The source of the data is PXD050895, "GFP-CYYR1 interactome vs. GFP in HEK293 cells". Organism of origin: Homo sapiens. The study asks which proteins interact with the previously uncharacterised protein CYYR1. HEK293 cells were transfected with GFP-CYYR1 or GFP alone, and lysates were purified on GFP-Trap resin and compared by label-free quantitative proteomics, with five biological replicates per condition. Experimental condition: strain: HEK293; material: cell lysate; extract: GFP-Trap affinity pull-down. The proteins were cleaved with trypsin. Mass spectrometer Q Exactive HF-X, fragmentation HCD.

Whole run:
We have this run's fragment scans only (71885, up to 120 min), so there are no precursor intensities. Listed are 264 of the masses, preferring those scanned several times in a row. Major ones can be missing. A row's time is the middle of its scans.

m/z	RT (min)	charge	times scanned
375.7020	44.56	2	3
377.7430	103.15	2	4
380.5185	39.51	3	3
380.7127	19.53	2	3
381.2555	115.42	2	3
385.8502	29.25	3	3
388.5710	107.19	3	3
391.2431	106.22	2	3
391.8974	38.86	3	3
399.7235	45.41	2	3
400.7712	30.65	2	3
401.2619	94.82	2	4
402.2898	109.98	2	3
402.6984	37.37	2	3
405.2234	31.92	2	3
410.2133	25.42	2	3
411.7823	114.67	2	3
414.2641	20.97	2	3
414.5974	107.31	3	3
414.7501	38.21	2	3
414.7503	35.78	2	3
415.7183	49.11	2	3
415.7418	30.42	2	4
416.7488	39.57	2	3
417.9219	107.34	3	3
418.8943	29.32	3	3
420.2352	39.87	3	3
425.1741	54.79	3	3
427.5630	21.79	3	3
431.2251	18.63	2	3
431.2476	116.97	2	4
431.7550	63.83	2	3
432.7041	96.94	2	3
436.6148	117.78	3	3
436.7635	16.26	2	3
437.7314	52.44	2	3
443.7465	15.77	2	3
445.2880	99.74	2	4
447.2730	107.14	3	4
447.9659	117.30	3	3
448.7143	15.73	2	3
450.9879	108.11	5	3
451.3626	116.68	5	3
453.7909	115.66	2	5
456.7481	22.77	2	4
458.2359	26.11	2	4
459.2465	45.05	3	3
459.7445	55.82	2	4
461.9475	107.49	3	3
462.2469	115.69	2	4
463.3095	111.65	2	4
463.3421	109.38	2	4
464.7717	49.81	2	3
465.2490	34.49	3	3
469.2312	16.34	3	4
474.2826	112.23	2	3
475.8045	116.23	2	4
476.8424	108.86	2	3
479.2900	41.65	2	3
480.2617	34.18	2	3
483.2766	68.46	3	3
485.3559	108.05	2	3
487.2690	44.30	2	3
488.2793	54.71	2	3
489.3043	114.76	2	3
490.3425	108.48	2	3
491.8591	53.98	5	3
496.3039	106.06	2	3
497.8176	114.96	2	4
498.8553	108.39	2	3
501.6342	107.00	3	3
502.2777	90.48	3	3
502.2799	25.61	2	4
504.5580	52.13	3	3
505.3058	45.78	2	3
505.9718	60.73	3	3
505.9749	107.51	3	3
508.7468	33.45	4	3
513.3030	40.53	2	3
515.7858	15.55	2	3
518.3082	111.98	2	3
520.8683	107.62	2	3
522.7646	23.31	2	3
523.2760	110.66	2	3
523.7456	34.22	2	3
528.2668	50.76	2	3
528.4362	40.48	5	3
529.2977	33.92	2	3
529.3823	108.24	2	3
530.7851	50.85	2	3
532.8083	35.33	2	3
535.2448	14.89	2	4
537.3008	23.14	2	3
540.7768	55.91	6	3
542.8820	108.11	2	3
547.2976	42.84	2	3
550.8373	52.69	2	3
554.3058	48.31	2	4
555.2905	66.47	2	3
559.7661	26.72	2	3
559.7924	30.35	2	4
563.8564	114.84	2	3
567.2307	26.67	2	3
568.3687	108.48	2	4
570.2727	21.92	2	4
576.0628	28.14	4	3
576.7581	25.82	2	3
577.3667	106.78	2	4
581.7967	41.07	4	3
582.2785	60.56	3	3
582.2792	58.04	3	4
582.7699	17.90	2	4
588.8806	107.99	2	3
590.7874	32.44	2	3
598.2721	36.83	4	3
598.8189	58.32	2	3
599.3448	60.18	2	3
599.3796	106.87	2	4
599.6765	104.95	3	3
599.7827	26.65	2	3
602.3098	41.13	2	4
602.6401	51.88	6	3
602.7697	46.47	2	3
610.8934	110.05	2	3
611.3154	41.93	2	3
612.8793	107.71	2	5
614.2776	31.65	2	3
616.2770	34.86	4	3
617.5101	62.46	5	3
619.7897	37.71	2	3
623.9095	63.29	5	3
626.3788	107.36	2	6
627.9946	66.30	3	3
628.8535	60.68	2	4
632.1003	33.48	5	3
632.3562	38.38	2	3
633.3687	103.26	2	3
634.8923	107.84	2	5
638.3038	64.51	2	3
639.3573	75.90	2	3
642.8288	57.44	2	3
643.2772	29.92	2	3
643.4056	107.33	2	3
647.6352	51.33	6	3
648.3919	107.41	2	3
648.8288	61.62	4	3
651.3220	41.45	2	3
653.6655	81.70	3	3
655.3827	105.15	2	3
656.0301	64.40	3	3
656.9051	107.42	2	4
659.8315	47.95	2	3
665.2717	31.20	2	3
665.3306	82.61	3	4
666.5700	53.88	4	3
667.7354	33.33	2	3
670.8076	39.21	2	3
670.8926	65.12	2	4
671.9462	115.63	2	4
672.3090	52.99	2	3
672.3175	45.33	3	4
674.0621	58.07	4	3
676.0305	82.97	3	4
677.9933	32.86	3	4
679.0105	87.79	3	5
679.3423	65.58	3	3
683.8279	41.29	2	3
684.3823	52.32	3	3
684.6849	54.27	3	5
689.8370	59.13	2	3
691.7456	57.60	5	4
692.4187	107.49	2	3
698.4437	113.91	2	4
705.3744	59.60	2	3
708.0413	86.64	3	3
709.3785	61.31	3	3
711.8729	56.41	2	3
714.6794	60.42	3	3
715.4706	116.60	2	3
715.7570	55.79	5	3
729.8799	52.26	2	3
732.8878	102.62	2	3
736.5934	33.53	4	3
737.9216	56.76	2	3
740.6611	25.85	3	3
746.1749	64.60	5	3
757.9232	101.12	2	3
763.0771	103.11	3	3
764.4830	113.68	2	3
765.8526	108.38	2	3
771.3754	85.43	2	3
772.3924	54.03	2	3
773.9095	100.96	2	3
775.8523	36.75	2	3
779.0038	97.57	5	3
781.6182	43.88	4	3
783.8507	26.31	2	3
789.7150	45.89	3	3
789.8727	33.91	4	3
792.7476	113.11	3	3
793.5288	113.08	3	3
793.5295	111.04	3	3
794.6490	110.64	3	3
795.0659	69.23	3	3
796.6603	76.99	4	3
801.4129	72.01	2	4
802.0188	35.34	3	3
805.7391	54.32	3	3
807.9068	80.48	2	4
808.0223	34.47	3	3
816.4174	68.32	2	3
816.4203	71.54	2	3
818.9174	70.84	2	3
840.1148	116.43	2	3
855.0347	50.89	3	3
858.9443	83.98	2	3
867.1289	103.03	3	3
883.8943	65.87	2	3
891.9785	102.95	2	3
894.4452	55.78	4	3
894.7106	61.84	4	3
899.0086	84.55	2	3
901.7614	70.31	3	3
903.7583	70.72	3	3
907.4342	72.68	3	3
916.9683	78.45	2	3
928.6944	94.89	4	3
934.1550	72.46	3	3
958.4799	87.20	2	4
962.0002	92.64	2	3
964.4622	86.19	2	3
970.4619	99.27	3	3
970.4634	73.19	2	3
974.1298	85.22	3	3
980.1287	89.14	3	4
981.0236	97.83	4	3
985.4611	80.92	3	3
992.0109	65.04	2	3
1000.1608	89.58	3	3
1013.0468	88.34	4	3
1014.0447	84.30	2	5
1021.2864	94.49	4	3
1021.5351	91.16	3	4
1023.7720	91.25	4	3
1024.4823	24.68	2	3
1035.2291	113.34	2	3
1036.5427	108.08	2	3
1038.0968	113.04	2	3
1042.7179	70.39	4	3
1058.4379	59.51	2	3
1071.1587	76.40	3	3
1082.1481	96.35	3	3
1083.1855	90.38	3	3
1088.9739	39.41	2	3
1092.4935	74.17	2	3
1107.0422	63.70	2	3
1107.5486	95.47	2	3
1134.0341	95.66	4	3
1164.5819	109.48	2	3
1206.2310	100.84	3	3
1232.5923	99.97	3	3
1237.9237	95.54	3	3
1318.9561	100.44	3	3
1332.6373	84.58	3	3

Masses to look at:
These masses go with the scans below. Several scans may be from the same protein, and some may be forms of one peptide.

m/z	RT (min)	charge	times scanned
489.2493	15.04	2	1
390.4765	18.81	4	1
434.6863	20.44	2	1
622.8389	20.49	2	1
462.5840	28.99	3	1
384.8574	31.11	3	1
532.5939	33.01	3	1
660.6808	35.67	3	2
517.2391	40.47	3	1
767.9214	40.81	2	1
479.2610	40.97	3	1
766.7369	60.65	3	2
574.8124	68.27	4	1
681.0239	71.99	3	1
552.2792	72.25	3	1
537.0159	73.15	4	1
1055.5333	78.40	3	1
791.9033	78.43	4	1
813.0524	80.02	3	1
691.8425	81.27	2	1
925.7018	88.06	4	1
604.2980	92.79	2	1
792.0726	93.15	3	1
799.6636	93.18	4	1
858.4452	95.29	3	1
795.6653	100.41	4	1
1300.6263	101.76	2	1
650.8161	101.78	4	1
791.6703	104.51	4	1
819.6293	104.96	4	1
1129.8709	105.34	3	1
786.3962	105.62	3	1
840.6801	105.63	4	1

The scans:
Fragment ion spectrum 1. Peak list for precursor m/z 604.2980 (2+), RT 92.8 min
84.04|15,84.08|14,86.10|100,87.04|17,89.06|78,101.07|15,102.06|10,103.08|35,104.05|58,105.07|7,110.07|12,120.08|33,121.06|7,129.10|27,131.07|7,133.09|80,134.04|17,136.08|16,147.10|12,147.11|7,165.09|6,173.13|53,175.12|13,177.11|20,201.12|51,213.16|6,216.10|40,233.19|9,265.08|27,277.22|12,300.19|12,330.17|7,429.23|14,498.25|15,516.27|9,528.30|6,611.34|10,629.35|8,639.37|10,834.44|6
Proposed peptide: SIVTDLVSQMD (near certain, 99%)
Source protein: Dynamin-like GTPase OPA1, mitochondrial (OPA1, O60313)
Identified fragments: 86.10 imm(L/I), 104.05 imm(M), 173.13 a(2), 201.12 b(2), 265.08 y(2), 134.04 y(1), 498.25 b(5)-H2O, 84.04 imm(Q-NH3), 101.07 imm(Q), 429.23 IVTD internal, 300.19 b(3), 611.34 b(6)-H2O, 516.27 b(5), 629.35 b(6), 330.17 TDL internal

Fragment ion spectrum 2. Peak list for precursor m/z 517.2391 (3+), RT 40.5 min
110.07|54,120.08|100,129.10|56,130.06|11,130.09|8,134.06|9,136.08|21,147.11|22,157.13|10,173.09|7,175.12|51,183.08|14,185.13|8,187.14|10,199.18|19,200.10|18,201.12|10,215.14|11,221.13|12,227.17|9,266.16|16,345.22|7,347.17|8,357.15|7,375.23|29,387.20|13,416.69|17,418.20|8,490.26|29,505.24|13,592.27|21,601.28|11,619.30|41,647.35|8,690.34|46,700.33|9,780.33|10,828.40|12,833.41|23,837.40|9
Proposed peptide: HKW[Dioxidation]NDFAEDSLR (very likely, 85%)
Source protein: Dynamin-like GTPase OPA1, mitochondrial (OPA1, O60313)
Identified fragments: 120.08 imm(F), 110.07 imm(H), 175.12 y(1), 690.34 y(6), 619.30 y(5), 375.23 y(3), 490.26 y(4), 266.16 b(2), 201.12 SL internal, 837.40 y(7), 357.15 b(5)++

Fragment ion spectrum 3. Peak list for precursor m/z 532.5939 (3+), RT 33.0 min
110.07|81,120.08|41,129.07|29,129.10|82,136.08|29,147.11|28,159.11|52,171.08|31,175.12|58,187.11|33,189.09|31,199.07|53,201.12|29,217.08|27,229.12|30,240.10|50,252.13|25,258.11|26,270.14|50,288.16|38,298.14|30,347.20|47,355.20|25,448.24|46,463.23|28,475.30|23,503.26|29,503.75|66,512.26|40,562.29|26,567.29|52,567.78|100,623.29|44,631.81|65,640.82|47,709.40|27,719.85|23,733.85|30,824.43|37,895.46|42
Proposed peptide: ESVEQQADSFKATR (near certain, 99%)
Source protein: Dynamin-like GTPase OPA1, mitochondrial (OPA1, O60313)
Identified fragments: 567.78 y(10)-NH3++, 503.75 y(9)-NH3++, 631.81 y(11)-H2O++, 175.12 y(1), 199.07 b(2)-H2O, 159.11 SV-CO internal, 567.29 y(10)-H2O++, 240.10 EQ-H2O internal, 640.82 y(11)++, 347.20 y(3), 448.24 y(8)++, 895.46 y(8), 120.08 imm(F), 512.26 y(9)++, 288.16 a(3), 824.43 y(7), 187.11 SV internal, 189.09 a(2), 229.12 VE internal, 298.14 b(3)-H2O, 503.26 y(9)-H2O++, 201.12 VE-CO internal, 217.08 b(2), 709.40 y(6), 258.11 EQ internal, 355.20 y(6)++, 475.30 y(4)

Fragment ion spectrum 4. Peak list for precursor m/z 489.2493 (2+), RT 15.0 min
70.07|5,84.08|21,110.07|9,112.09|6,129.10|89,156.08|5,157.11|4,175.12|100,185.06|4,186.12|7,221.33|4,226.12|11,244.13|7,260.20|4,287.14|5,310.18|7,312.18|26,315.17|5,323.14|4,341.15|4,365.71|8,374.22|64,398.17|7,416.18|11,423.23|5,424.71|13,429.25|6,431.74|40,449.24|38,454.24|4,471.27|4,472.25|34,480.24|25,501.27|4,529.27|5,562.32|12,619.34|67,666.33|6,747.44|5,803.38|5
Proposed peptide: DDKGIHHR (near certain, 99%)
Source protein: Dynamin-like GTPase OPA1, mitochondrial (OPA1, O60313)
Identified fragments: 175.12 y(1), 619.34 y(5), 374.22 y(6)++, 431.74 y(7)++, 449.24 y(3), 312.18 y(2), 480.24 prec-H2O++, 84.08 imm(K-NH3), 562.32 y(4), 416.18 b(4), 110.07 imm(H), 365.71 y(6)-NH3++, 310.18 y(5)++, 186.12 KG internal, 244.13 DK internal, 398.17 b(4)-H2O, 666.33 b(6), 112.09 imm(R-NH3), 747.44 y(6), 529.27 b(5), 803.38 b(7), 423.23 y(7)-NH3++, 157.11 y(1)-H2O, 501.27 a(5), 341.15 b(3)-H2O

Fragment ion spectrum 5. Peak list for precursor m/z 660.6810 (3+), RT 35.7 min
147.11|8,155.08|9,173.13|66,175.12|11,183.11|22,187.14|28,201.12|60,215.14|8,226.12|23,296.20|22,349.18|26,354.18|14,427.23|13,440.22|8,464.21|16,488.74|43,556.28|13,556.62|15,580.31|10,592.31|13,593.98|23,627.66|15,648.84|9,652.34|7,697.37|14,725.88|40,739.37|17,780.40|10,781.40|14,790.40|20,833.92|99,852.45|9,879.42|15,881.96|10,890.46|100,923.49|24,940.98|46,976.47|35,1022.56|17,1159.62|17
Proposed peptide: VTLSEGPHHVALFKDSSR (near certain, 99%)
Source protein: Dynamin-like GTPase OPA1, mitochondrial (OPA1, O60313)
Identified fragments: 890.46 y(16)++, 833.92 y(15)++, 173.13 a(2), 201.12 b(2), 940.98 y(17)++, 725.88 y(13)++, 187.14 TL-CO internal, 349.18 y(3), 923.49 y(8), 593.98 y(16)+++, 183.11 b(2)-H2O, 296.20 b(3)-H2O, 790.40 y(14)++, 739.37 y(6), 1159.62 y(10), 1022.56 y(9), 464.21 y(4), 556.62 y(15)+++ 13C, 627.66 y(17)+++, 781.40 y(14)-H2O++, 697.37 y(12)++, 592.31 y(5), 556.28 y(15)+++, 175.12 y(1), 580.31 y(10)++, 881.96 y(16)-NH3++, 155.08 GP internal, 852.45 y(7), 648.84 y(11)++, 215.14 TL internal

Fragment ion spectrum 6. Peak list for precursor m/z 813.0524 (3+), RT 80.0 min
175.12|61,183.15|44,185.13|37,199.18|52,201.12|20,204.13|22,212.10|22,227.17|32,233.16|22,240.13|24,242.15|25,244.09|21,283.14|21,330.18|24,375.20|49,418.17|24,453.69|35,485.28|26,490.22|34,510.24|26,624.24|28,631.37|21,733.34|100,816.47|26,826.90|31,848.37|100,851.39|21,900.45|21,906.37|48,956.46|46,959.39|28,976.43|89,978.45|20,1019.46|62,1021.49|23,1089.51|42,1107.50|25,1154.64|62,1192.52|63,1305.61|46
Proposed peptide: AYM[Oxidation]QNPNAIILCIQDGSVDAER (near certain, 99%)
Source protein: Dynamin-like GTPase OPA1, mitochondrial (OPA1, O60313)
Identified fragments: 733.34 y(7), 848.37 y(8), 976.43 y(9), 1192.52 y(11), 1019.46 b(9), 175.12 y(1), 199.18 II-CO internal, 375.20 y(3), 906.37 b(8), 1305.61 y(12), 1089.51 y(10), 185.13 AI internal, 227.17 II internal, 624.24 b(5), 242.15 IQ internal, 330.18 ILC internal, 212.10 NP internal, 244.09 QD internal, 283.14 PNA internal

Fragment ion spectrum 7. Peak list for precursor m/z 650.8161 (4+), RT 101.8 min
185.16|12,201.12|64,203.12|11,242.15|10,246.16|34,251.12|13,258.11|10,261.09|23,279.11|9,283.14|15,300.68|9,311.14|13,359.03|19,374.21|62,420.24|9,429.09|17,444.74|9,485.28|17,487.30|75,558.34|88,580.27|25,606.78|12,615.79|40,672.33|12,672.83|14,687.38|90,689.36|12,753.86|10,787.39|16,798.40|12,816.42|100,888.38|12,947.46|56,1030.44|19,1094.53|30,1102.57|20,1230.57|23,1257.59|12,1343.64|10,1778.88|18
Proposed peptide: SISDKQQWDAAIYFMEEALQAR (near certain, 99%)
Source protein: Dynamin-like GTPase OPA1, mitochondrial (OPA1, O60313)
Identified fragments: 816.42 y(7), 687.38 y(6), 558.34 y(5), 487.30 y(4), 201.12 b(2), 374.21 y(3), 947.46 y(8), 615.79 b(11)++, 246.16 y(2), 1094.53 y(9), 580.27 b(10)++, 261.09 ME internal, 1230.57 b(11), 787.39 b(7), 283.14 YF-CO internal, 672.83 b(12)++ 13C, 311.14 YF internal, 251.12 FM-CO internal, 798.40 y(7)-H2O, 606.78 b(11)-H2O++, 1257.59 y(10), 672.33 b(12)++, 242.15 LQ internal, 258.11 DAA internal, 753.86 b(13)++, 279.11 FM internal

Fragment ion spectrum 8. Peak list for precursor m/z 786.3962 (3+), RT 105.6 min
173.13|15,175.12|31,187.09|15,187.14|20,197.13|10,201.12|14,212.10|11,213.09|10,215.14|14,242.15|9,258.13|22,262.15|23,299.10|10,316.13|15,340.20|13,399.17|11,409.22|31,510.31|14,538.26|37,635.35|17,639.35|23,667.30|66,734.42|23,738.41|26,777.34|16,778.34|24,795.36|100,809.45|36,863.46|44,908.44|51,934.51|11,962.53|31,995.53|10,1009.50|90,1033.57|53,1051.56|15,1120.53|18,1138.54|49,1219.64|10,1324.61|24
Proposed peptide: [Gln->pyro-Glu]-QLPNKAVEVAWETLQEEFSR (near certain, 99%)
Source protein: Dynamin-like GTPase OPA1, mitochondrial (OPA1, O60313)
Identified fragments: 795.36 y(6), 1009.50 y(8), 667.30 y(5), 1033.57 b(10), 908.44 y(7), 1138.54 y(9), 863.46 b(8), 538.26 y(4), 409.22 y(3), 962.53 b(9), 175.12 y(1), 1324.61 y(10), 778.34 y(6)-NH3, 262.15 y(2), 639.35 PNKAVE internal, 734.42 b(7), 258.13 AW internal, 187.14 TL-CO internal, 1120.53 y(9)-H2O, 635.35 b(6), 777.34 y(6)-H2O, 316.13 WE internal, 215.14 TL internal, 340.20 PNK internal, 212.10 PN internal, 197.13 a(2), 1219.64 b(11), 242.15 LQ internal

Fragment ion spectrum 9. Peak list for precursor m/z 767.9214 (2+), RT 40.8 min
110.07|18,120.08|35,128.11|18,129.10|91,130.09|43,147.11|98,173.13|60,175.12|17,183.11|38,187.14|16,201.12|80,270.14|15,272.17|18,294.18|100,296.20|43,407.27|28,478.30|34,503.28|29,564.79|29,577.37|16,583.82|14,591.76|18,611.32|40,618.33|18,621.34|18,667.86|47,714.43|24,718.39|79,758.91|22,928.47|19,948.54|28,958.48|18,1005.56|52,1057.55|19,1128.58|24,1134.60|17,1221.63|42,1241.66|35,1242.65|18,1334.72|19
Against scan 5, this peptide measures about 445.19 Da lighter. Recurring here: scan 5's b(2). Shifted by that mass: scan 5's y(5) to 147.11 (y(1) here), y(6) to 294.18 (y(2) here), y(7) to 407.27 (y(3) here), y(8) to 478.30 (y(4) here), y(9) to 577.37 (y(5) here).
Proposed peptide: VTLSEGPHHVALFK (near certain, 99%)
Source protein: Dynamin-like GTPase OPA1, mitochondrial (OPA1, O60313)
Identified fragments: 294.18 y(2), 147.11 y(1), 129.10 y(1)-H2O, 201.12 b(2), 718.39 y(13)++, 173.13 a(2), 1005.56 y(9), 667.86 y(12)++, 130.09 y(1)-NH3, 296.20 b(3)-H2O, 1221.63 y(11), 611.32 y(11)++, 183.11 b(2)-H2O, 120.08 imm(F), 1241.66 b(12), 478.30 y(4), 564.79 b(11)++, 503.28 y(9)++, 948.54 y(8), 407.27 y(3), 1128.58 b(11), 714.43 y(6), 758.91 prec-H2O++, 1334.72 y(12), 1057.55 b(10), 110.07 imm(H), 958.48 b(9), 621.34 b(12)++, 1134.60 y(10), 577.37 y(5)

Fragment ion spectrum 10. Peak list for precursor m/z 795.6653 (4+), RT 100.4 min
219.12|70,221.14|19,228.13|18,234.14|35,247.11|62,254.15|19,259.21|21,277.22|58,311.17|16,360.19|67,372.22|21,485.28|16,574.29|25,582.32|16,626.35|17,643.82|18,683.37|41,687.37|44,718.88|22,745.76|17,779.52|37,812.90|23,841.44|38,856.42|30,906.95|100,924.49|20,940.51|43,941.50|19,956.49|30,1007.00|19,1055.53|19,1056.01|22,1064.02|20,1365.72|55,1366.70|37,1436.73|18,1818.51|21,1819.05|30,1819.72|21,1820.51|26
Proposed peptide: M[Oxidation]VLVDLPGVINTVTSGMAPDTKETIFSISK (very likely, 90%)
Source protein: Dynamin-like GTPase OPA1, mitochondrial (OPA1, O60313)
Identified fragments: 906.95 y(17)++, 219.12 a(2), 360.19 b(3), 247.11 b(2), 1365.72 y(12), 687.37 b(6), 940.51 b(9), 683.37 y(12)++, 841.44 b(8), 234.14 y(2), 956.49 y(18)++, 856.42 y(16)++, 574.29 b(5), 812.90 y(15)++, 718.88 y(13)++, 1064.02 y(20)++, 924.49 y(8), 1055.53 y(20)-NH3++, 254.15 PGV internal, 1007.00 y(19)++, 228.13 IN internal, 582.32 PGVINT internal

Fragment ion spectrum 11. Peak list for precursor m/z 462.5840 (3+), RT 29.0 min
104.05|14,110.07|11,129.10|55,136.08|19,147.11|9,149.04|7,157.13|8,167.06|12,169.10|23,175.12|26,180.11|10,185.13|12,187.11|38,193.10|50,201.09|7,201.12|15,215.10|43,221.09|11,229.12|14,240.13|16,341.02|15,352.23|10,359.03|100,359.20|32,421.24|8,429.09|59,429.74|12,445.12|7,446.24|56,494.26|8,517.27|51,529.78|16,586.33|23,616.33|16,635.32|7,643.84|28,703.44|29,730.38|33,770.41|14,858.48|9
Proposed peptide: VDLAEKNVASPSR (near certain, 99%)
Source protein: Dynamin-like GTPase OPA1, mitochondrial (OPA1, O60313)
Identified fragments: 446.24 y(4), 517.27 y(5), 215.10 b(2), 187.11 a(2), 730.38 y(7), 359.20 y(3), 643.84 y(12)++, 175.12 y(1), 586.33 y(11)++, 529.78 y(10)++, 201.12 DL-CO internal, 770.41 b(7), 229.12 DL internal, 429.74 y(8)++, 185.13 LA internal, 180.11 y(3)++, 858.48 y(8), 494.26 y(9)++, 157.13 LA-CO internal, 201.09 AE internal, 635.32 y(12)-NH3++

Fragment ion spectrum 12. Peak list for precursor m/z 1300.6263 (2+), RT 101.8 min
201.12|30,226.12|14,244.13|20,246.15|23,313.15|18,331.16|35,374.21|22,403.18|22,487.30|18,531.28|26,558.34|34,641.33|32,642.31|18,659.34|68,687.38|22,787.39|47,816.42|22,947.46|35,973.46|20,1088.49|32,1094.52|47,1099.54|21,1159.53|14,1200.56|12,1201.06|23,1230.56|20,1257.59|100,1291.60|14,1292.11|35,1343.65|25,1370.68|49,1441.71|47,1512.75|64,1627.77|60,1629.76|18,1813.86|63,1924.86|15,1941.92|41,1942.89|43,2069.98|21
The same neutral mass as scan 7, at another charge and at about the same time. Recurring here: that scan's y(3), y(4), y(5), y(6), y(7), y(8), y(9) and y(10).
Proposed peptide: SISDKQQWDAAIYFMEEALQAR (near certain, 99%)
Source protein: Dynamin-like GTPase OPA1, mitochondrial (OPA1, O60313)
Identified fragments: 1257.59 y(10), 659.34 b(6), 1512.75 y(13), 1813.86 y(15), 1627.77 y(14), 1370.68 y(11), 1441.71 y(12), 1094.52 y(9), 787.39 b(7), 1941.92 y(16), 1292.11 prec-NH3++, 331.16 SDK internal, 947.46 y(8), 558.34 y(5), 1088.49 b(9), 641.33 b(6)-H2O, 201.12 b(2), 531.28 b(5), 1343.65 b(12), 1201.06 y(20)++ 13C, 246.15 y(2), 687.38 y(6), 403.18 b(4), 816.42 y(7), 374.21 y(3), 2069.98 y(17), 1099.54 y(18)++, 1230.56 b(11), 244.13 DK internal, 973.46 b(8), 642.31 b(6)-NH3, 313.15 SDK-H2O internal, 487.30 y(4), 1924.86 y(16)-NH3, 1159.53 b(10), 1291.60 prec-H2O++, 1200.56 y(20)++

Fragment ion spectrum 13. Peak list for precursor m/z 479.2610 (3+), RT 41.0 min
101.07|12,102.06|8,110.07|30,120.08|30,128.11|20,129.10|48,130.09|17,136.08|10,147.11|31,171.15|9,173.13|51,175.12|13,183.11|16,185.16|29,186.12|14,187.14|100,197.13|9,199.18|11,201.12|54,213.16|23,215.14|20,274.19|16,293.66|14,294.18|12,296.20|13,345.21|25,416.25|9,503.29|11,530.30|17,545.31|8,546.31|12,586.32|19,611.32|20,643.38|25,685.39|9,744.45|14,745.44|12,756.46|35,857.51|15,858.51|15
Compared with scan 9, this peptide measures about 99.07 Da lighter. Shared peaks include scan 9's y(1), y(2), y(9)++ and y(11)++.
Proposed peptide: TLSEGPHHVALFK (very likely, 85%)
Source protein: Dynamin-like GTPase OPA1, mitochondrial (OPA1, O60313)
Identified fragments: 187.14 a(2), 129.10 y(1)-H2O, 147.11 y(1), 120.08 imm(F), 110.07 imm(H), 611.32 y(11)++, 215.14 b(2), 130.09 y(1)-NH3, 294.18 y(2), 503.29 y(9)++, 197.13 b(2)-H2O, 102.06 imm(E)

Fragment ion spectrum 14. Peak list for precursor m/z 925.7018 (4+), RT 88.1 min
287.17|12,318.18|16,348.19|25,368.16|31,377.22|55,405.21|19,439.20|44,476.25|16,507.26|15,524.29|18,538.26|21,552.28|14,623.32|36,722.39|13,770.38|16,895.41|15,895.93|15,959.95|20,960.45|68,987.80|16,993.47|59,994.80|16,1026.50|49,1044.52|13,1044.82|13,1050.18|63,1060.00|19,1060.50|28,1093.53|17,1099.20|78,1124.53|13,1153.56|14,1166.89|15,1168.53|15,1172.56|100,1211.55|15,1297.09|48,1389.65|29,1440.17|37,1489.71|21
Proposed peptide: ALGYFAVVTGKGNSSESIEAIREYEEEFFQNSK (near certain, 99%)
Source protein: Dynamin-like GTPase OPA1, mitochondrial (OPA1, O60313)
Identified fragments: 1172.56 y(31)+++, 1099.20 y(29)+++, 960.45 y(25)+++, 1050.18 y(28)+++, 993.47 y(26)+++, 377.22 a(4), 1026.50 b(28)+++, 1297.09 y(22)++, 439.20 GYFA internal, 1440.17 y(25)++, 623.32 b(6), 368.16 GYF internal, 1389.65 y(24)++, 1060.50 y(17)++ 13C, 348.19 y(3), 1489.71 y(26)++, 959.95 y(15)++, 405.21 b(4), 1060.00 y(17)++, 524.29 a(5), 476.25 y(4), 318.18 FAV internal, 770.38 y(6), 895.41 y(14)++, 1211.55 y(20)++, 552.28 b(5), 1153.56 y(30)+++, 1124.53 y(18)++, 722.39 b(7), 287.17 TGK internal

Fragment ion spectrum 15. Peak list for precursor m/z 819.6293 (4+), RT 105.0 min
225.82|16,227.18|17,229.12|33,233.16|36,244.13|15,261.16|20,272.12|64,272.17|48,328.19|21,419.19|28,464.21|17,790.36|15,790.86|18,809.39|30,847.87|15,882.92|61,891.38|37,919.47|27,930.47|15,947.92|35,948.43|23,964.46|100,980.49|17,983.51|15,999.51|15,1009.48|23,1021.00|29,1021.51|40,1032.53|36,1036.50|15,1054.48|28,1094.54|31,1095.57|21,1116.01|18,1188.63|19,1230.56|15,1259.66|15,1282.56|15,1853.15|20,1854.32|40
Proposed peptide: SLIDM[Oxidation]YSEVLDVLSDYDASYNTQDHLPR (very likely, 90%)
Source protein: Dynamin-like GTPase OPA1, mitochondrial (OPA1, O60313)
Identified fragments: 272.17 y(2), 891.38 y(15)++, 947.92 y(16)++, 1054.48 b(9), 790.86 y(13)++ 13C, 980.49 y(8), 1282.56 b(11), 790.36 y(13)++, 847.87 y(14)++, 1230.56 y(10)
Further peaks fit a co-eluting peptide: DGVFLYFEDNAGVIVNNKGEMK/3 at m/z 820.40, with 272.12 b(3), 419.19 b(4), 464.21 y(4), 1188.63 y(11)

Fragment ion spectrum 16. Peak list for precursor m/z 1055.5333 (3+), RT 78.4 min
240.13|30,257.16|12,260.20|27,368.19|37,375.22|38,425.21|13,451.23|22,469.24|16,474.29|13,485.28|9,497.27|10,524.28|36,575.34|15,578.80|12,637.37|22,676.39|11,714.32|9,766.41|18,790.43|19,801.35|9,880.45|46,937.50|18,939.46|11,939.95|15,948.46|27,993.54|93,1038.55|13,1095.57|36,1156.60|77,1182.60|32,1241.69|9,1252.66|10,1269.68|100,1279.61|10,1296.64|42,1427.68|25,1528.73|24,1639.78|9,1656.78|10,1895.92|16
Proposed peptide: VSTHVIENIYLPAAQTMNSGTFNTTVDIK (near certain, 99%)
Source protein: Dynamin-like GTPase OPA1, mitochondrial (OPA1, O60313)
Identified fragments: 1269.68 b(11), 993.54 b(9), 1156.60 b(10), 880.45 b(8), 1296.64 y(12), 375.22 y(3), 368.19 PAAQ internal, 1095.57 y(10), 524.28 b(5), 1182.60 y(11), 240.13 PAA internal, 260.20 y(2), 948.46 y(18)++, 1427.68 y(13), 1528.73 y(14), 637.37 b(6), 790.43 y(7), 937.50 y(8), 766.41 b(7), 1895.92 y(18), 469.24 PAAQT internal, 575.34 y(5), 939.95 y(18)-NH3++, 474.29 y(4), 1038.55 y(9), 425.21 b(4), 578.80 b(10)++, 676.39 y(6), 939.46 y(18)-H2O++, 1252.66 b(11)-NH3, 497.27 b(9)++, 1656.78 y(15), 1279.61 y(12)-NH3, 1241.69 a(11)

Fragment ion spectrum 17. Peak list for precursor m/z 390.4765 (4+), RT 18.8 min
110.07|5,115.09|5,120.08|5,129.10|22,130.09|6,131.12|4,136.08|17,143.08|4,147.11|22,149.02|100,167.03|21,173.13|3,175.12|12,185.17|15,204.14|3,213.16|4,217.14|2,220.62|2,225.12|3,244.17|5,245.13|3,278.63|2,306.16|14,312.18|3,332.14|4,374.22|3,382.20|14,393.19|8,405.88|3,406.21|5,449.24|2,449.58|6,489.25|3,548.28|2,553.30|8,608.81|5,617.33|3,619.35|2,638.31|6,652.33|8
Against scan 4, the neutral mass is about 581.39 Da heavier. The peaks in common include scan 4's y(1), y(2), y(3), y(5) and y(6)++.
Proposed peptide: LVLQKDDKGIHHR (near certain, 99%)
Source protein: Dynamin-like GTPase OPA1, mitochondrial (OPA1, O60313)
Identified fragments: 185.17 a(2), 175.12 y(1), 553.30 y(9)++, 449.58 y(11)+++, 608.81 y(10)-NH3++, 110.07 imm(H), 213.16 b(2), 617.33 y(10)++, 312.18 y(2), 489.25 y(8)++, 225.12 y(3)++, 374.22 y(6)++, 449.24 y(3), 619.35 y(5)

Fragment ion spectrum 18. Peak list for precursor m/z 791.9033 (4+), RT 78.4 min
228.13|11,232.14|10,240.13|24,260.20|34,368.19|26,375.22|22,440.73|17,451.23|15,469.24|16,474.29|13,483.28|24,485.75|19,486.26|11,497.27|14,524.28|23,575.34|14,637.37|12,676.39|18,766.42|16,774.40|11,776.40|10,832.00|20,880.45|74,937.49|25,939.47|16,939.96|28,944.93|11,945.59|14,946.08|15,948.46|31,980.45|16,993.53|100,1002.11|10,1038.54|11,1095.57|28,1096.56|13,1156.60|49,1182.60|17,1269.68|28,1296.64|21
The same neutral mass as scan 16, at another charge and at about the same time. The peaks in common include scan 16's y(5), y(6), y(8), y(9), y(10), y(11), y(12) and y(18)++.
Proposed peptide: VSTHVIENIYLPAAQTMNSGTFNTTVDIK (near certain, 99%)
Source protein: Dynamin-like GTPase OPA1, mitochondrial (OPA1, O60313)
Identified fragments: 993.53 b(9), 880.45 b(8), 1156.60 b(10), 260.20 y(2), 948.46 y(18)++, 939.96 y(18)-NH3++, 1269.68 b(11), 1095.57 y(10), 368.19 PAAQ internal, 937.49 y(8), 240.13 PAA internal, 524.28 b(5), 375.22 y(3), 1296.64 y(12), 676.39 y(6), 440.73 b(8)++, 1182.60 y(11), 469.24 PAAQT internal, 766.42 b(7), 939.47 y(18)-H2O++, 497.27 b(9)++, 575.34 y(5), 474.29 y(4), 637.37 b(6), 1038.54 y(9), 228.13 NI internal

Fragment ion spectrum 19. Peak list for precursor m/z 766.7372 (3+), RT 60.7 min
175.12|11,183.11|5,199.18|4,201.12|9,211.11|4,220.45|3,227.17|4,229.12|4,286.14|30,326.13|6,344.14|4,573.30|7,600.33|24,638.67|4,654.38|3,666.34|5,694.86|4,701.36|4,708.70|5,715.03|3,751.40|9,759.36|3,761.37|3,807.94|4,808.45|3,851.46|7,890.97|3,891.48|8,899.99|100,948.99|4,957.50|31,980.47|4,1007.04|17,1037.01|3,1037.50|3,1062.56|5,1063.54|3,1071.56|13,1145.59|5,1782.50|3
Proposed peptide: GVEVDPSLIKDTWHQVYRR (near certain, 99%)
Source protein: Dynamin-like GTPase OPA1, mitochondrial (OPA1, O60313)
Identified fragments: 899.99 y(14)++, 957.50 y(15)++, 286.14 b(3), 1007.04 y(16)++, 1071.56 y(17)++, 175.12 y(1), 751.40 y(11)++, 201.12 SL internal, 891.48 y(14)-NH3++, 573.30 y(8)++, 851.46 y(13)++, 326.13 EVD-H2O internal, 1145.59 y(8), 1062.56 b(18)++, 183.11 SL-H2O internal, 344.14 EVD internal, 694.86 y(10)++, 211.11 VE-H2O internal, 199.18 LI-CO internal, 229.12 VE internal, 227.17 LI internal, 948.99 y(15)-NH3++, 807.94 y(12)++, 654.38 PSLIKD internal, 890.97 y(14)-H2O++

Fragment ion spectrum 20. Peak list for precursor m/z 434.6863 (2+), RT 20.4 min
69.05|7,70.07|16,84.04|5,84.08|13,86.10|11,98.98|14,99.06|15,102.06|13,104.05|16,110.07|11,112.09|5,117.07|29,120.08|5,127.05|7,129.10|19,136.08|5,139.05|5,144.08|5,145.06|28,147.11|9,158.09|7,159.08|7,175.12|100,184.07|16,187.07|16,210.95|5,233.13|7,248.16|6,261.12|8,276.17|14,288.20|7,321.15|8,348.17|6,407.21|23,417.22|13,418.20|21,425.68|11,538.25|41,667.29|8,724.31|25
Proposed peptide: GSGEMMTR (near certain, 99%)
Source protein: Dynamin-like GTPase OPA1, mitochondrial (OPA1, O60313)
Identified fragments: 175.12 y(1), 538.25 y(4), 117.07 a(2), 145.06 b(2), 724.31 y(6), 407.21 y(3), 104.05 imm(M), 187.07 GE internal, 184.07 b(3)-H2O, 276.17 y(2), 102.06 imm(E), 425.68 prec-H2O++, 667.29 y(5), 158.09 y(1)-NH3, 127.05 b(2)-H2O, 159.08 GE-CO internal, 112.09 imm(R-NH3), 84.04 imm(E-H2O)

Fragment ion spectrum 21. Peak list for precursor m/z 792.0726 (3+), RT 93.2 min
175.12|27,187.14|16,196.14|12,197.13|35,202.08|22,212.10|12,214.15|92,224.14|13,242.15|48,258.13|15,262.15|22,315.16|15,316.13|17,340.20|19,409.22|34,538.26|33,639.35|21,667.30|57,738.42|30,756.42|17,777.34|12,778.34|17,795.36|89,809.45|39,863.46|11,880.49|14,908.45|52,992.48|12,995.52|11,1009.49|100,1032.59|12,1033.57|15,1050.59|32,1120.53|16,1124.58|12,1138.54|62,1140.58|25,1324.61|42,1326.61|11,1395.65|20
Compared with scan 8, this peptide measures about 17.03 Da heavier. The peaks in common include scan 8's y(3), y(4), y(5), y(6), y(7), y(8), y(9) and y(10). Shifted by that mass: scan 8's b(8) to 880.49, b(10) to 1050.59.
Proposed peptide: QLPNKAVEVAWETLQEEFSR (near certain, 99%)
Source protein: Dynamin-like GTPase OPA1, mitochondrial (OPA1, O60313)
Identified fragments: 1009.49 y(8), 214.15 a(2), 795.36 y(6), 1138.54 y(9), 667.30 y(5), 908.45 y(7), 242.15 b(2), 1324.61 y(10), 409.22 y(3), 538.26 y(4), 1050.59 b(10), 175.12 y(1), 262.15 y(2), 639.35 PNKAVE internal, 1395.65 y(11), 340.20 PNK internal, 778.34 y(6)-NH3, 316.13 WE internal, 1120.53 y(9)-H2O, 1033.57 b(10)-NH3, 258.13 AW internal, 880.49 b(8), 224.14 b(2)-H2O, 777.34 y(6)-H2O, 212.10 PN internal, 992.48 y(8)-NH3, 863.46 b(8)-NH3

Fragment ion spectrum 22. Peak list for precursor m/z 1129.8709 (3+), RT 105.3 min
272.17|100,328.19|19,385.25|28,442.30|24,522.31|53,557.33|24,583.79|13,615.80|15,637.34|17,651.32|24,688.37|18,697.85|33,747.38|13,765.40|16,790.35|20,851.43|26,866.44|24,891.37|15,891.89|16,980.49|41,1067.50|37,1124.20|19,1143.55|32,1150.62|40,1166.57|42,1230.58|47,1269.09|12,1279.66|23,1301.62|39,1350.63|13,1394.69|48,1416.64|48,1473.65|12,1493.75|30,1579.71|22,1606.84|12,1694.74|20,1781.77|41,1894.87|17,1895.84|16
Relative to scan 15, the neutral mass is about 112.10 Da heavier. Shared peaks include scan 15's y(2), y(8), y(10) and y(13)++. Moved by the same mass: scan 15's b(9) to 1166.57 (b(10) here), b(11) to 1394.69 (b(12) here).
Proposed peptide: KSLIDMYSEVLDVLSDYDASYNTQDHLPR (near certain, 99%)
Source protein: Dynamin-like GTPase OPA1, mitochondrial (OPA1, O60313)
Identified fragments: 272.17 y(2), 522.31 y(4), 1416.64 y(12), 1394.69 b(12), 1230.58 y(10), 1166.57 b(10), 980.49 y(8), 1781.77 y(15), 1301.62 y(11), 1067.50 b(9), 697.85 b(12)++, 1143.55 y(9), 1493.75 b(13), 385.25 y(3), 851.43 b(7), 651.32 y(11)++, 557.33 b(5), 442.30 b(4), 866.44 y(7), 1279.66 b(11), 1579.71 y(13), 1694.74 y(14), 790.35 y(13)++, 328.19 VLD internal, 1124.20 prec-NH3+++, 688.37 b(6), 637.34 y(5), 1894.87 y(16), 765.40 y(6), 615.80 y(10)++, 1350.63 y(23)++, 747.38 b(13)++, 583.79 b(10)++, 1473.65 y(25)++, 1269.09 y(22)++, 1606.84 b(14)

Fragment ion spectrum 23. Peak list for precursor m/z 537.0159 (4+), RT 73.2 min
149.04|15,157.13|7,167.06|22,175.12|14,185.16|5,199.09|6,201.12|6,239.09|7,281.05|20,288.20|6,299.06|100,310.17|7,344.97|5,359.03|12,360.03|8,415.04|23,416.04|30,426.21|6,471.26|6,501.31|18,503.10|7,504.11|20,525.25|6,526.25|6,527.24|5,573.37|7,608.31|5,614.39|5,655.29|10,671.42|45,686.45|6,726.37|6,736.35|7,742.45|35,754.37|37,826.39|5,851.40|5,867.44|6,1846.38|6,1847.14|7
Proposed peptide: KTFDQWKDMIPDLSEYK selected as M+1 (very likely, 85%)
Source protein: Dynamin-like GTPase OPA1, mitochondrial (OPA1, O60313)
Identified fragments: 310.17 y(2), 525.25 b(8)++, 426.21 y(7)++, 526.25 y(4), 851.40 y(7)

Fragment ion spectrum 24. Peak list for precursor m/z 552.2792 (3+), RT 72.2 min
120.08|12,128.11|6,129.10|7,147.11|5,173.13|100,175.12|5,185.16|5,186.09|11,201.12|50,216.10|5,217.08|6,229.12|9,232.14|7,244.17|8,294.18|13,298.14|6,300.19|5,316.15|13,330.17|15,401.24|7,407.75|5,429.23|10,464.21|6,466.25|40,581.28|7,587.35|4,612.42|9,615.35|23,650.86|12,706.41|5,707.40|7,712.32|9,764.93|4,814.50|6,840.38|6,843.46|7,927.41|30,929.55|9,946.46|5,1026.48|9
Compared with scan 1, the neutral mass is about 447.23 Da heavier. The peaks in common include that scan's b(2) and b(3). Shifted by that mass: scan 1's y(1) to 581.28 (y(5) here), y(2) to 712.32 (y(6) here).
Proposed peptide: SIVTDLVSQMDPHGR (near certain, 99%)
Source protein: Dynamin-like GTPase OPA1, mitochondrial (OPA1, O60313)
Identified fragments: 173.13 a(2), 201.12 b(2), 466.25 y(4), 927.41 y(8), 330.17 TDL internal, 316.15 VTD internal, 429.23 IVTD internal, 229.12 DL internal, 712.32 y(6), 1026.48 y(9), 401.24 b(4), 581.28 y(5), 232.14 y(2), 464.21 y(8)++, 298.14 VTD-H2O internal, 840.38 y(7), 217.08 TD internal, 300.19 b(3), 216.10 SQ internal, 175.12 y(1)

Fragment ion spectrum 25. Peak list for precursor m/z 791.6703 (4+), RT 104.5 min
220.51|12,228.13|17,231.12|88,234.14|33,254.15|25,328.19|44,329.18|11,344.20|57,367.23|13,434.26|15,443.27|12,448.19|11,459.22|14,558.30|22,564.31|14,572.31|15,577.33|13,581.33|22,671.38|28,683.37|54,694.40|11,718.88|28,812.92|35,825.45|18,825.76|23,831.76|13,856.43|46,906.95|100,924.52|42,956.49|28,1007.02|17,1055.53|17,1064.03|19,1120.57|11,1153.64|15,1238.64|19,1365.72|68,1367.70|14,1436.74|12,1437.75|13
Against scan 10, this peptide measures about 15.98 Da lighter. Shared peaks include that scan's y(12)++, y(13)++, y(15)++, y(16)++, y(17)++, y(18)++, y(19)++ and y(20)++. Shifted by that mass: scan 10's b(5) to 558.30, b(6) to 671.38, b(8) to 825.45, b(9) to 924.52.
Proposed peptide: MVLVDLPGVINTVTSGMAPDTKETIFSISK (near certain, 99%)
Source protein: Dynamin-like GTPase OPA1, mitochondrial (OPA1, O60313)
Identified fragments: 906.95 y(17)++, 231.12 b(2), 1365.72 y(12), 344.20 b(3), 683.37 y(12)++, 856.43 y(16)++, 328.19 LVD internal, 924.52 b(9), 812.92 y(15)++, 234.14 y(2), 671.38 b(6), 718.88 y(13)++, 956.49 y(18)++, 254.15 PGV internal, 558.30 b(5), 581.33 y(5), 1064.03 y(20)++, 1238.64 y(24)-NH3++, 825.45 b(8), 228.13 IN internal, 1007.02 y(19)++, 1055.53 y(20)-NH3++, 1153.64 y(10), 434.26 y(4), 831.76 y(24)+++, 367.23 LPGV internal, 577.33 y(10)++, 1437.75 y(13) 13C, 1436.74 y(13), 443.27 b(4), 694.40 y(6), 329.18 INT internal

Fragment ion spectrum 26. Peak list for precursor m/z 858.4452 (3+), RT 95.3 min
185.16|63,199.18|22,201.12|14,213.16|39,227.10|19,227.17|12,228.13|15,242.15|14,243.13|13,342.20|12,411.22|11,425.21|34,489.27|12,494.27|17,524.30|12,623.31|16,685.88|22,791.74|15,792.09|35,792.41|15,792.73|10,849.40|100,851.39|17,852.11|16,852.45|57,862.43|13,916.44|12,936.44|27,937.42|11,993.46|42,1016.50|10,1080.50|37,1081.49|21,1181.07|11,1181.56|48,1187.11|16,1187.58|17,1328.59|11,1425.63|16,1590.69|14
Proposed peptide: IVESLSLLKDFFTSGSPEETAFR (near certain, 99%)
Source protein: Dynamin-like GTPase OPA1, mitochondrial (OPA1, O60313)
Identified fragments: 849.40 y(7), 185.16 a(2), 852.45 prec-H2O+++, 1181.56 y(11), 993.46 y(9), 213.16 b(2), 1080.50 y(10), 425.21 y(7)++, 936.44 y(8), 199.18 LL-CO internal, 227.10 PE internal, 494.27 y(4), 851.39 y(15)-NH3++, 623.31 y(5), 201.12 SL internal, 1590.69 y(14), 524.30 b(5)-H2O, 227.17 LL internal, 916.44 y(16)++, 342.20 b(3), 1181.07 y(21)++, 1328.59 y(12), 411.22 b(4)-H2O, 1016.50 y(18)++

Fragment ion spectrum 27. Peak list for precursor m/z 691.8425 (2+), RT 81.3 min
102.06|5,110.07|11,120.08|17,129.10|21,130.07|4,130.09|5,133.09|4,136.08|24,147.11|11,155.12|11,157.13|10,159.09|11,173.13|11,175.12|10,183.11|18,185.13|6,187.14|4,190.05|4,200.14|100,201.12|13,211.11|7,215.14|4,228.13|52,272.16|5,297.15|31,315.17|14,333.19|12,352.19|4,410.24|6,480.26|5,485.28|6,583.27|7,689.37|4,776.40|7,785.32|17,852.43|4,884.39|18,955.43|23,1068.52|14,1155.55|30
Proposed peptide: NLSLAVSDCFWK (near certain, 99%)
Source protein: Dynamin-like GTPase OPA1, mitochondrial (OPA1, O60313)
Identified fragments: 200.14 a(2), 228.13 b(2), 297.15 b(3)-H2O, 1155.55 y(10), 955.43 y(8), 129.10 y(1)-H2O, 884.39 y(7), 183.11 LS-H2O internal, 120.08 imm(F), 785.32 y(6), 1068.52 y(9), 315.17 b(3), 201.12 LS internal, 333.19 y(2), 173.13 LS-CO internal, 159.09 imm(W), 147.11 y(1), 157.13 LA-CO internal, 583.27 y(4), 211.11 b(2)-NH3, 410.24 b(4)-H2O, 185.13 LA internal, 272.16 SLA internal, 480.26 y(3), 130.09 y(1)-NH3

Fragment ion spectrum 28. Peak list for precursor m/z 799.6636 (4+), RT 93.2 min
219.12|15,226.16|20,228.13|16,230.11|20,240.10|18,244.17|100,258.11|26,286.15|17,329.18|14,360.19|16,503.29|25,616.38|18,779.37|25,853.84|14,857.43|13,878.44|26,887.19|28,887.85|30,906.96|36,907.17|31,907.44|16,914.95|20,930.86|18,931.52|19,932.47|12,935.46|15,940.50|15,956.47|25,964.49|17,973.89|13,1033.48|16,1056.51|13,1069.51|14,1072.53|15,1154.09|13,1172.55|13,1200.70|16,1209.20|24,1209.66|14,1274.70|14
Against scan 10, the neutral mass is about 15.99 Da heavier. The peaks in common include that scan's b(3) and b(9). Moved by the same mass, divided by the ion's charge: that scan's y(17)++ to 914.95, y(18)++ to 964.49.
Proposed peptide: M[Oxidation]VLVDLPGVINTVTSGM[Oxidation]APDTKETIFSISK (toss-up, 60%)
Source protein: Dynamin-like GTPase OPA1, mitochondrial (OPA1, O60313), if the peptide is right
Identified fragments: 914.95 y(17)++, 964.49 y(18)++, 360.19 b(3), 940.50 b(9), 219.12 a(2)

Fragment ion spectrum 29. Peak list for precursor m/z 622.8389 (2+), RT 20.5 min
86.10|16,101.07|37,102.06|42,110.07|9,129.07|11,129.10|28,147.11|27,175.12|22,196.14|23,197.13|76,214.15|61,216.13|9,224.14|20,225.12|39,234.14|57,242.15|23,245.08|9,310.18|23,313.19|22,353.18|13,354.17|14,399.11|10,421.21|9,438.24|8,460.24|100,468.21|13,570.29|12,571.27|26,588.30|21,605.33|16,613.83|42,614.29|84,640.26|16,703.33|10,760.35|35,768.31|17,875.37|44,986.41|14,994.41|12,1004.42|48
Proposed peptide: QQLTNTEVRR (toss-up, 50%) or QLQTNTEVRR (long shot, 5%)
Source protein: Dynamin-like GTPase OPA1, mitochondrial (OPA1, O60313), if the peptide is right
Identified fragments (best match): 102.06 imm(E), 613.83 prec-H2O++, 101.07 a(1), 175.12 y(1), 86.10 imm(L/I), 353.18 b(3)-NH3, 438.24 y(7)++

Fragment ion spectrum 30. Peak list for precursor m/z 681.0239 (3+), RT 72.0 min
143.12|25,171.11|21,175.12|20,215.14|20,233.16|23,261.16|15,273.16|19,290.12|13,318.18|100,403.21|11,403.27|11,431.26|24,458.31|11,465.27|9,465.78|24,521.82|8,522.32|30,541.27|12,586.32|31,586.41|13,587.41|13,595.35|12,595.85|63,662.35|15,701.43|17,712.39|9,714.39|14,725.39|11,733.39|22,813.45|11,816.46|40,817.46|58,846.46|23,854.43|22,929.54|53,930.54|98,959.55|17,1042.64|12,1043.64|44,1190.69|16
Proposed peptide: EIQEKLDAFIEALHQEK (toss-up, 60%)
Source protein: Dynamin-like GTPase OPA1, mitochondrial (OPA1, O60313), if the peptide is right
Identified fragments: 854.43 y(7), 215.14 a(2), 541.27 y(4), 725.39 y(6)
Further peaks fit a co-eluting peptide: GLFIIDDKGILR/2 at m/z 680.40, with 171.11 b(2), 175.12 y(1), 318.18 b(3), 431.26 b(4), 458.31 y(4), 701.43 y(6), 816.46 y(7), 929.54 y(8)

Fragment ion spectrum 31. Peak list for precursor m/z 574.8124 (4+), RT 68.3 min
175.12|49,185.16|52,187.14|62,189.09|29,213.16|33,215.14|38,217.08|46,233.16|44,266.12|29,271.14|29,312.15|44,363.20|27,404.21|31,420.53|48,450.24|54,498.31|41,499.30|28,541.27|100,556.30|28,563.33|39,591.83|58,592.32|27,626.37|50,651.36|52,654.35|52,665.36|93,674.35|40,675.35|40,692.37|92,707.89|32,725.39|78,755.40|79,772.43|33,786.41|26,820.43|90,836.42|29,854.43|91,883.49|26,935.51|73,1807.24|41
Proposed peptide: VREIQEKLDAFIEALHQEK (near certain, 99%)
Source protein: Dynamin-like GTPase OPA1, mitochondrial (OPA1, O60313)
Identified fragments: 541.27 y(4), 665.36 b(11)++, 854.43 y(7), 755.40 b(6), 725.39 y(6), 591.83 b(10)++, 450.24 ALHQ internal, 654.35 y(5), 626.37 b(5), 498.31 b(4), 674.35 b(17)+++, 404.21 y(3), 271.14 y(4)++, 836.42 y(7)-H2O, 266.12 HQ internal, 556.30 b(9)++, 363.20 y(6)++, 883.49 b(7), 786.41 b(13)++

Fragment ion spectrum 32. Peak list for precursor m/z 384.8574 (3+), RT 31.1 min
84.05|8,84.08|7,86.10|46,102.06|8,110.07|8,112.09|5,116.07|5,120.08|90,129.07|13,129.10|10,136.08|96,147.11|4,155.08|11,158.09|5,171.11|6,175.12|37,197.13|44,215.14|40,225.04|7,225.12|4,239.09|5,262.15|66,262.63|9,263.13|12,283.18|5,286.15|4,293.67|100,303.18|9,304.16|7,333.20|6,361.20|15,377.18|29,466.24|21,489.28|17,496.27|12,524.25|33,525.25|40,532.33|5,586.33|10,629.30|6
Proposed peptide: RGFYYYQR (near certain, 99%)
Source protein: Dynamin-like GTPase OPA1, mitochondrial (OPA1, O60313)
Identified fragments: 136.08 imm(Y), 120.08 imm(F), 175.12 y(1), 466.24 y(3), 361.20 b(3), 303.18 y(2), 84.05 imm(Q-NH3), 333.20 a(3), 629.30 y(4), 158.09 y(1)-NH3, 112.09 imm(R-NH3), 286.15 y(2)-NH3

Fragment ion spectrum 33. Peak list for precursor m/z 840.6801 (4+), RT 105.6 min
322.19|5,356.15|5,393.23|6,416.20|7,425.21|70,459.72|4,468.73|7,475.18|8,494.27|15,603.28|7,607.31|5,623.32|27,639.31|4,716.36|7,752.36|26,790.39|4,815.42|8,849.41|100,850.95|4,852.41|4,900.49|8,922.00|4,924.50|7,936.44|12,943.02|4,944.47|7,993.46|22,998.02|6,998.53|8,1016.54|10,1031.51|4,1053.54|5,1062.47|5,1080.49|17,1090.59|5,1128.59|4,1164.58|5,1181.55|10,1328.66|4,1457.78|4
Relative to scan 26, this peptide measures about 786.38 Da heavier. The peaks in common include that scan's y(4), y(5), y(7), y(7)++, y(8), y(9), y(10) and y(11). Shifted by that mass: that scan's b(3) to 1128.59 (b(10) here).
Proposed peptide: LAPDFDKIVESLSLLKDFFTSGSPEETAFR (very likely, 90%)
Source protein: Dynamin-like GTPase OPA1, mitochondrial (OPA1, O60313)
Identified fragments: 849.41 y(7), 425.21 y(7)++, 623.32 y(5), 752.36 y(6), 993.46 y(9), 1080.49 y(10), 494.27 y(4), 936.44 y(8), 1181.55 y(11), 1016.54 b(18)++, 475.18 PDFD internal, 900.49 b(8), 603.28 PDFDK internal, 468.73 y(8)++, 416.20 y(7)-H2O++, 716.36 PDFDKI internal, 393.23 y(3), 1062.47 y(10)-H2O, 322.19 y(2), 356.15 PEE internal, 1128.59 b(10), 459.72 y(8)-H2O++, 943.02 b(17)++

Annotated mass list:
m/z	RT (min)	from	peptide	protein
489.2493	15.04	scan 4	DDKGIHHR	OPA1
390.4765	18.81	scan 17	LVLQKDDKGIHHR	OPA1
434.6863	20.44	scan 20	GSGEMMTR	OPA1
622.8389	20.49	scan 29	QQLTNTEVRR (uncertain)	OPA1, if the peptide is right
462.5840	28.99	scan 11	VDLAEKNVASPSR	OPA1
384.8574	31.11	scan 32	RGFYYYQR	OPA1
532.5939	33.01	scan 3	ESVEQQADSFKATR	OPA1
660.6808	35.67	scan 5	VTLSEGPHHVALFKDSSR	OPA1
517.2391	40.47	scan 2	HKW[Dioxidation]NDFAEDSLR	OPA1
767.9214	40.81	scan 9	VTLSEGPHHVALFK	OPA1
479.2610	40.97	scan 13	TLSEGPHHVALFK	OPA1
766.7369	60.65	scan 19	GVEVDPSLIKDTWHQVYRR	OPA1
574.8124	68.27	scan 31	VREIQEKLDAFIEALHQEK	OPA1
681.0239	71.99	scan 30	EIQEKLDAFIEALHQEK (uncertain)	OPA1, if the peptide is right
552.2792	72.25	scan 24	SIVTDLVSQMDPHGR	OPA1
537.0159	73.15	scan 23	KTFDQWKDMIPDLSEYK selected as M+1	OPA1
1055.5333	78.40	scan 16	VSTHVIENIYLPAAQTMNSGTFNTTVDIK	OPA1
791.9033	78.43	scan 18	VSTHVIENIYLPAAQTMNSGTFNTTVDIK	OPA1
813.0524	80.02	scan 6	AYM[Oxidation]QNPNAIILCIQDGSVDAER	OPA1
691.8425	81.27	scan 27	NLSLAVSDCFWK	OPA1
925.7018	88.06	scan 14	ALGYFAVVTGKGNSSESIEAIREYEEEFFQNSK	OPA1
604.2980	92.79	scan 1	SIVTDLVSQMD	OPA1
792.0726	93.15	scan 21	QLPNKAVEVAWETLQEEFSR	OPA1
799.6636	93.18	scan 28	M[Oxidation]VLVDLPGVINTVTSGM[Oxidation]APDTKETIFSISK (uncertain)	OPA1, if the peptide is right
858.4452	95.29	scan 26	IVESLSLLKDFFTSGSPEETAFR	OPA1
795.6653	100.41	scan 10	M[Oxidation]VLVDLPGVINTVTSGMAPDTKETIFSISK	OPA1
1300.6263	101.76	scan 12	SISDKQQWDAAIYFMEEALQAR	OPA1
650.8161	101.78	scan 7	SISDKQQWDAAIYFMEEALQAR	OPA1
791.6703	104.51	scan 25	MVLVDLPGVINTVTSGMAPDTKETIFSISK	OPA1
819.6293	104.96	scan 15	SLIDM[Oxidation]YSEVLDVLSDYDASYNTQDHLPR	OPA1
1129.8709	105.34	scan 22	KSLIDMYSEVLDVLSDYDASYNTQDHLPR	OPA1
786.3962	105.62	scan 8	[Gln->pyro-Glu]-QLPNKAVEVAWETLQEEFSR	OPA1
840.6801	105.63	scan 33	LAPDFDKIVESLSLLKDFFTSGSPEETAFR	OPA1

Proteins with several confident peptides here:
- Scans 1, 2, 3, 4, 5, 6, 7, 8, 9, 10, 11, 12, 13, 14, 15, 16, 17, 18, 19, 20, 21, 22, 23, 24, 25, 26, 27, 31, 32 and 33: 26 peptides of Dynamin-like GTPase OPA1, mitochondrial (OPA1, O60313). These scans cover residues 117-133, 165-194, 246-258, 262-290, 317-324, 329-346, 394-460, 469-481, 495-527, 543-554, 558-571, 628-656, 664-683, 712-723, 734-755, 825-843, 858-865 and 942-960 of its 960 residues. Scans 28, 29 and 30 may belong here too.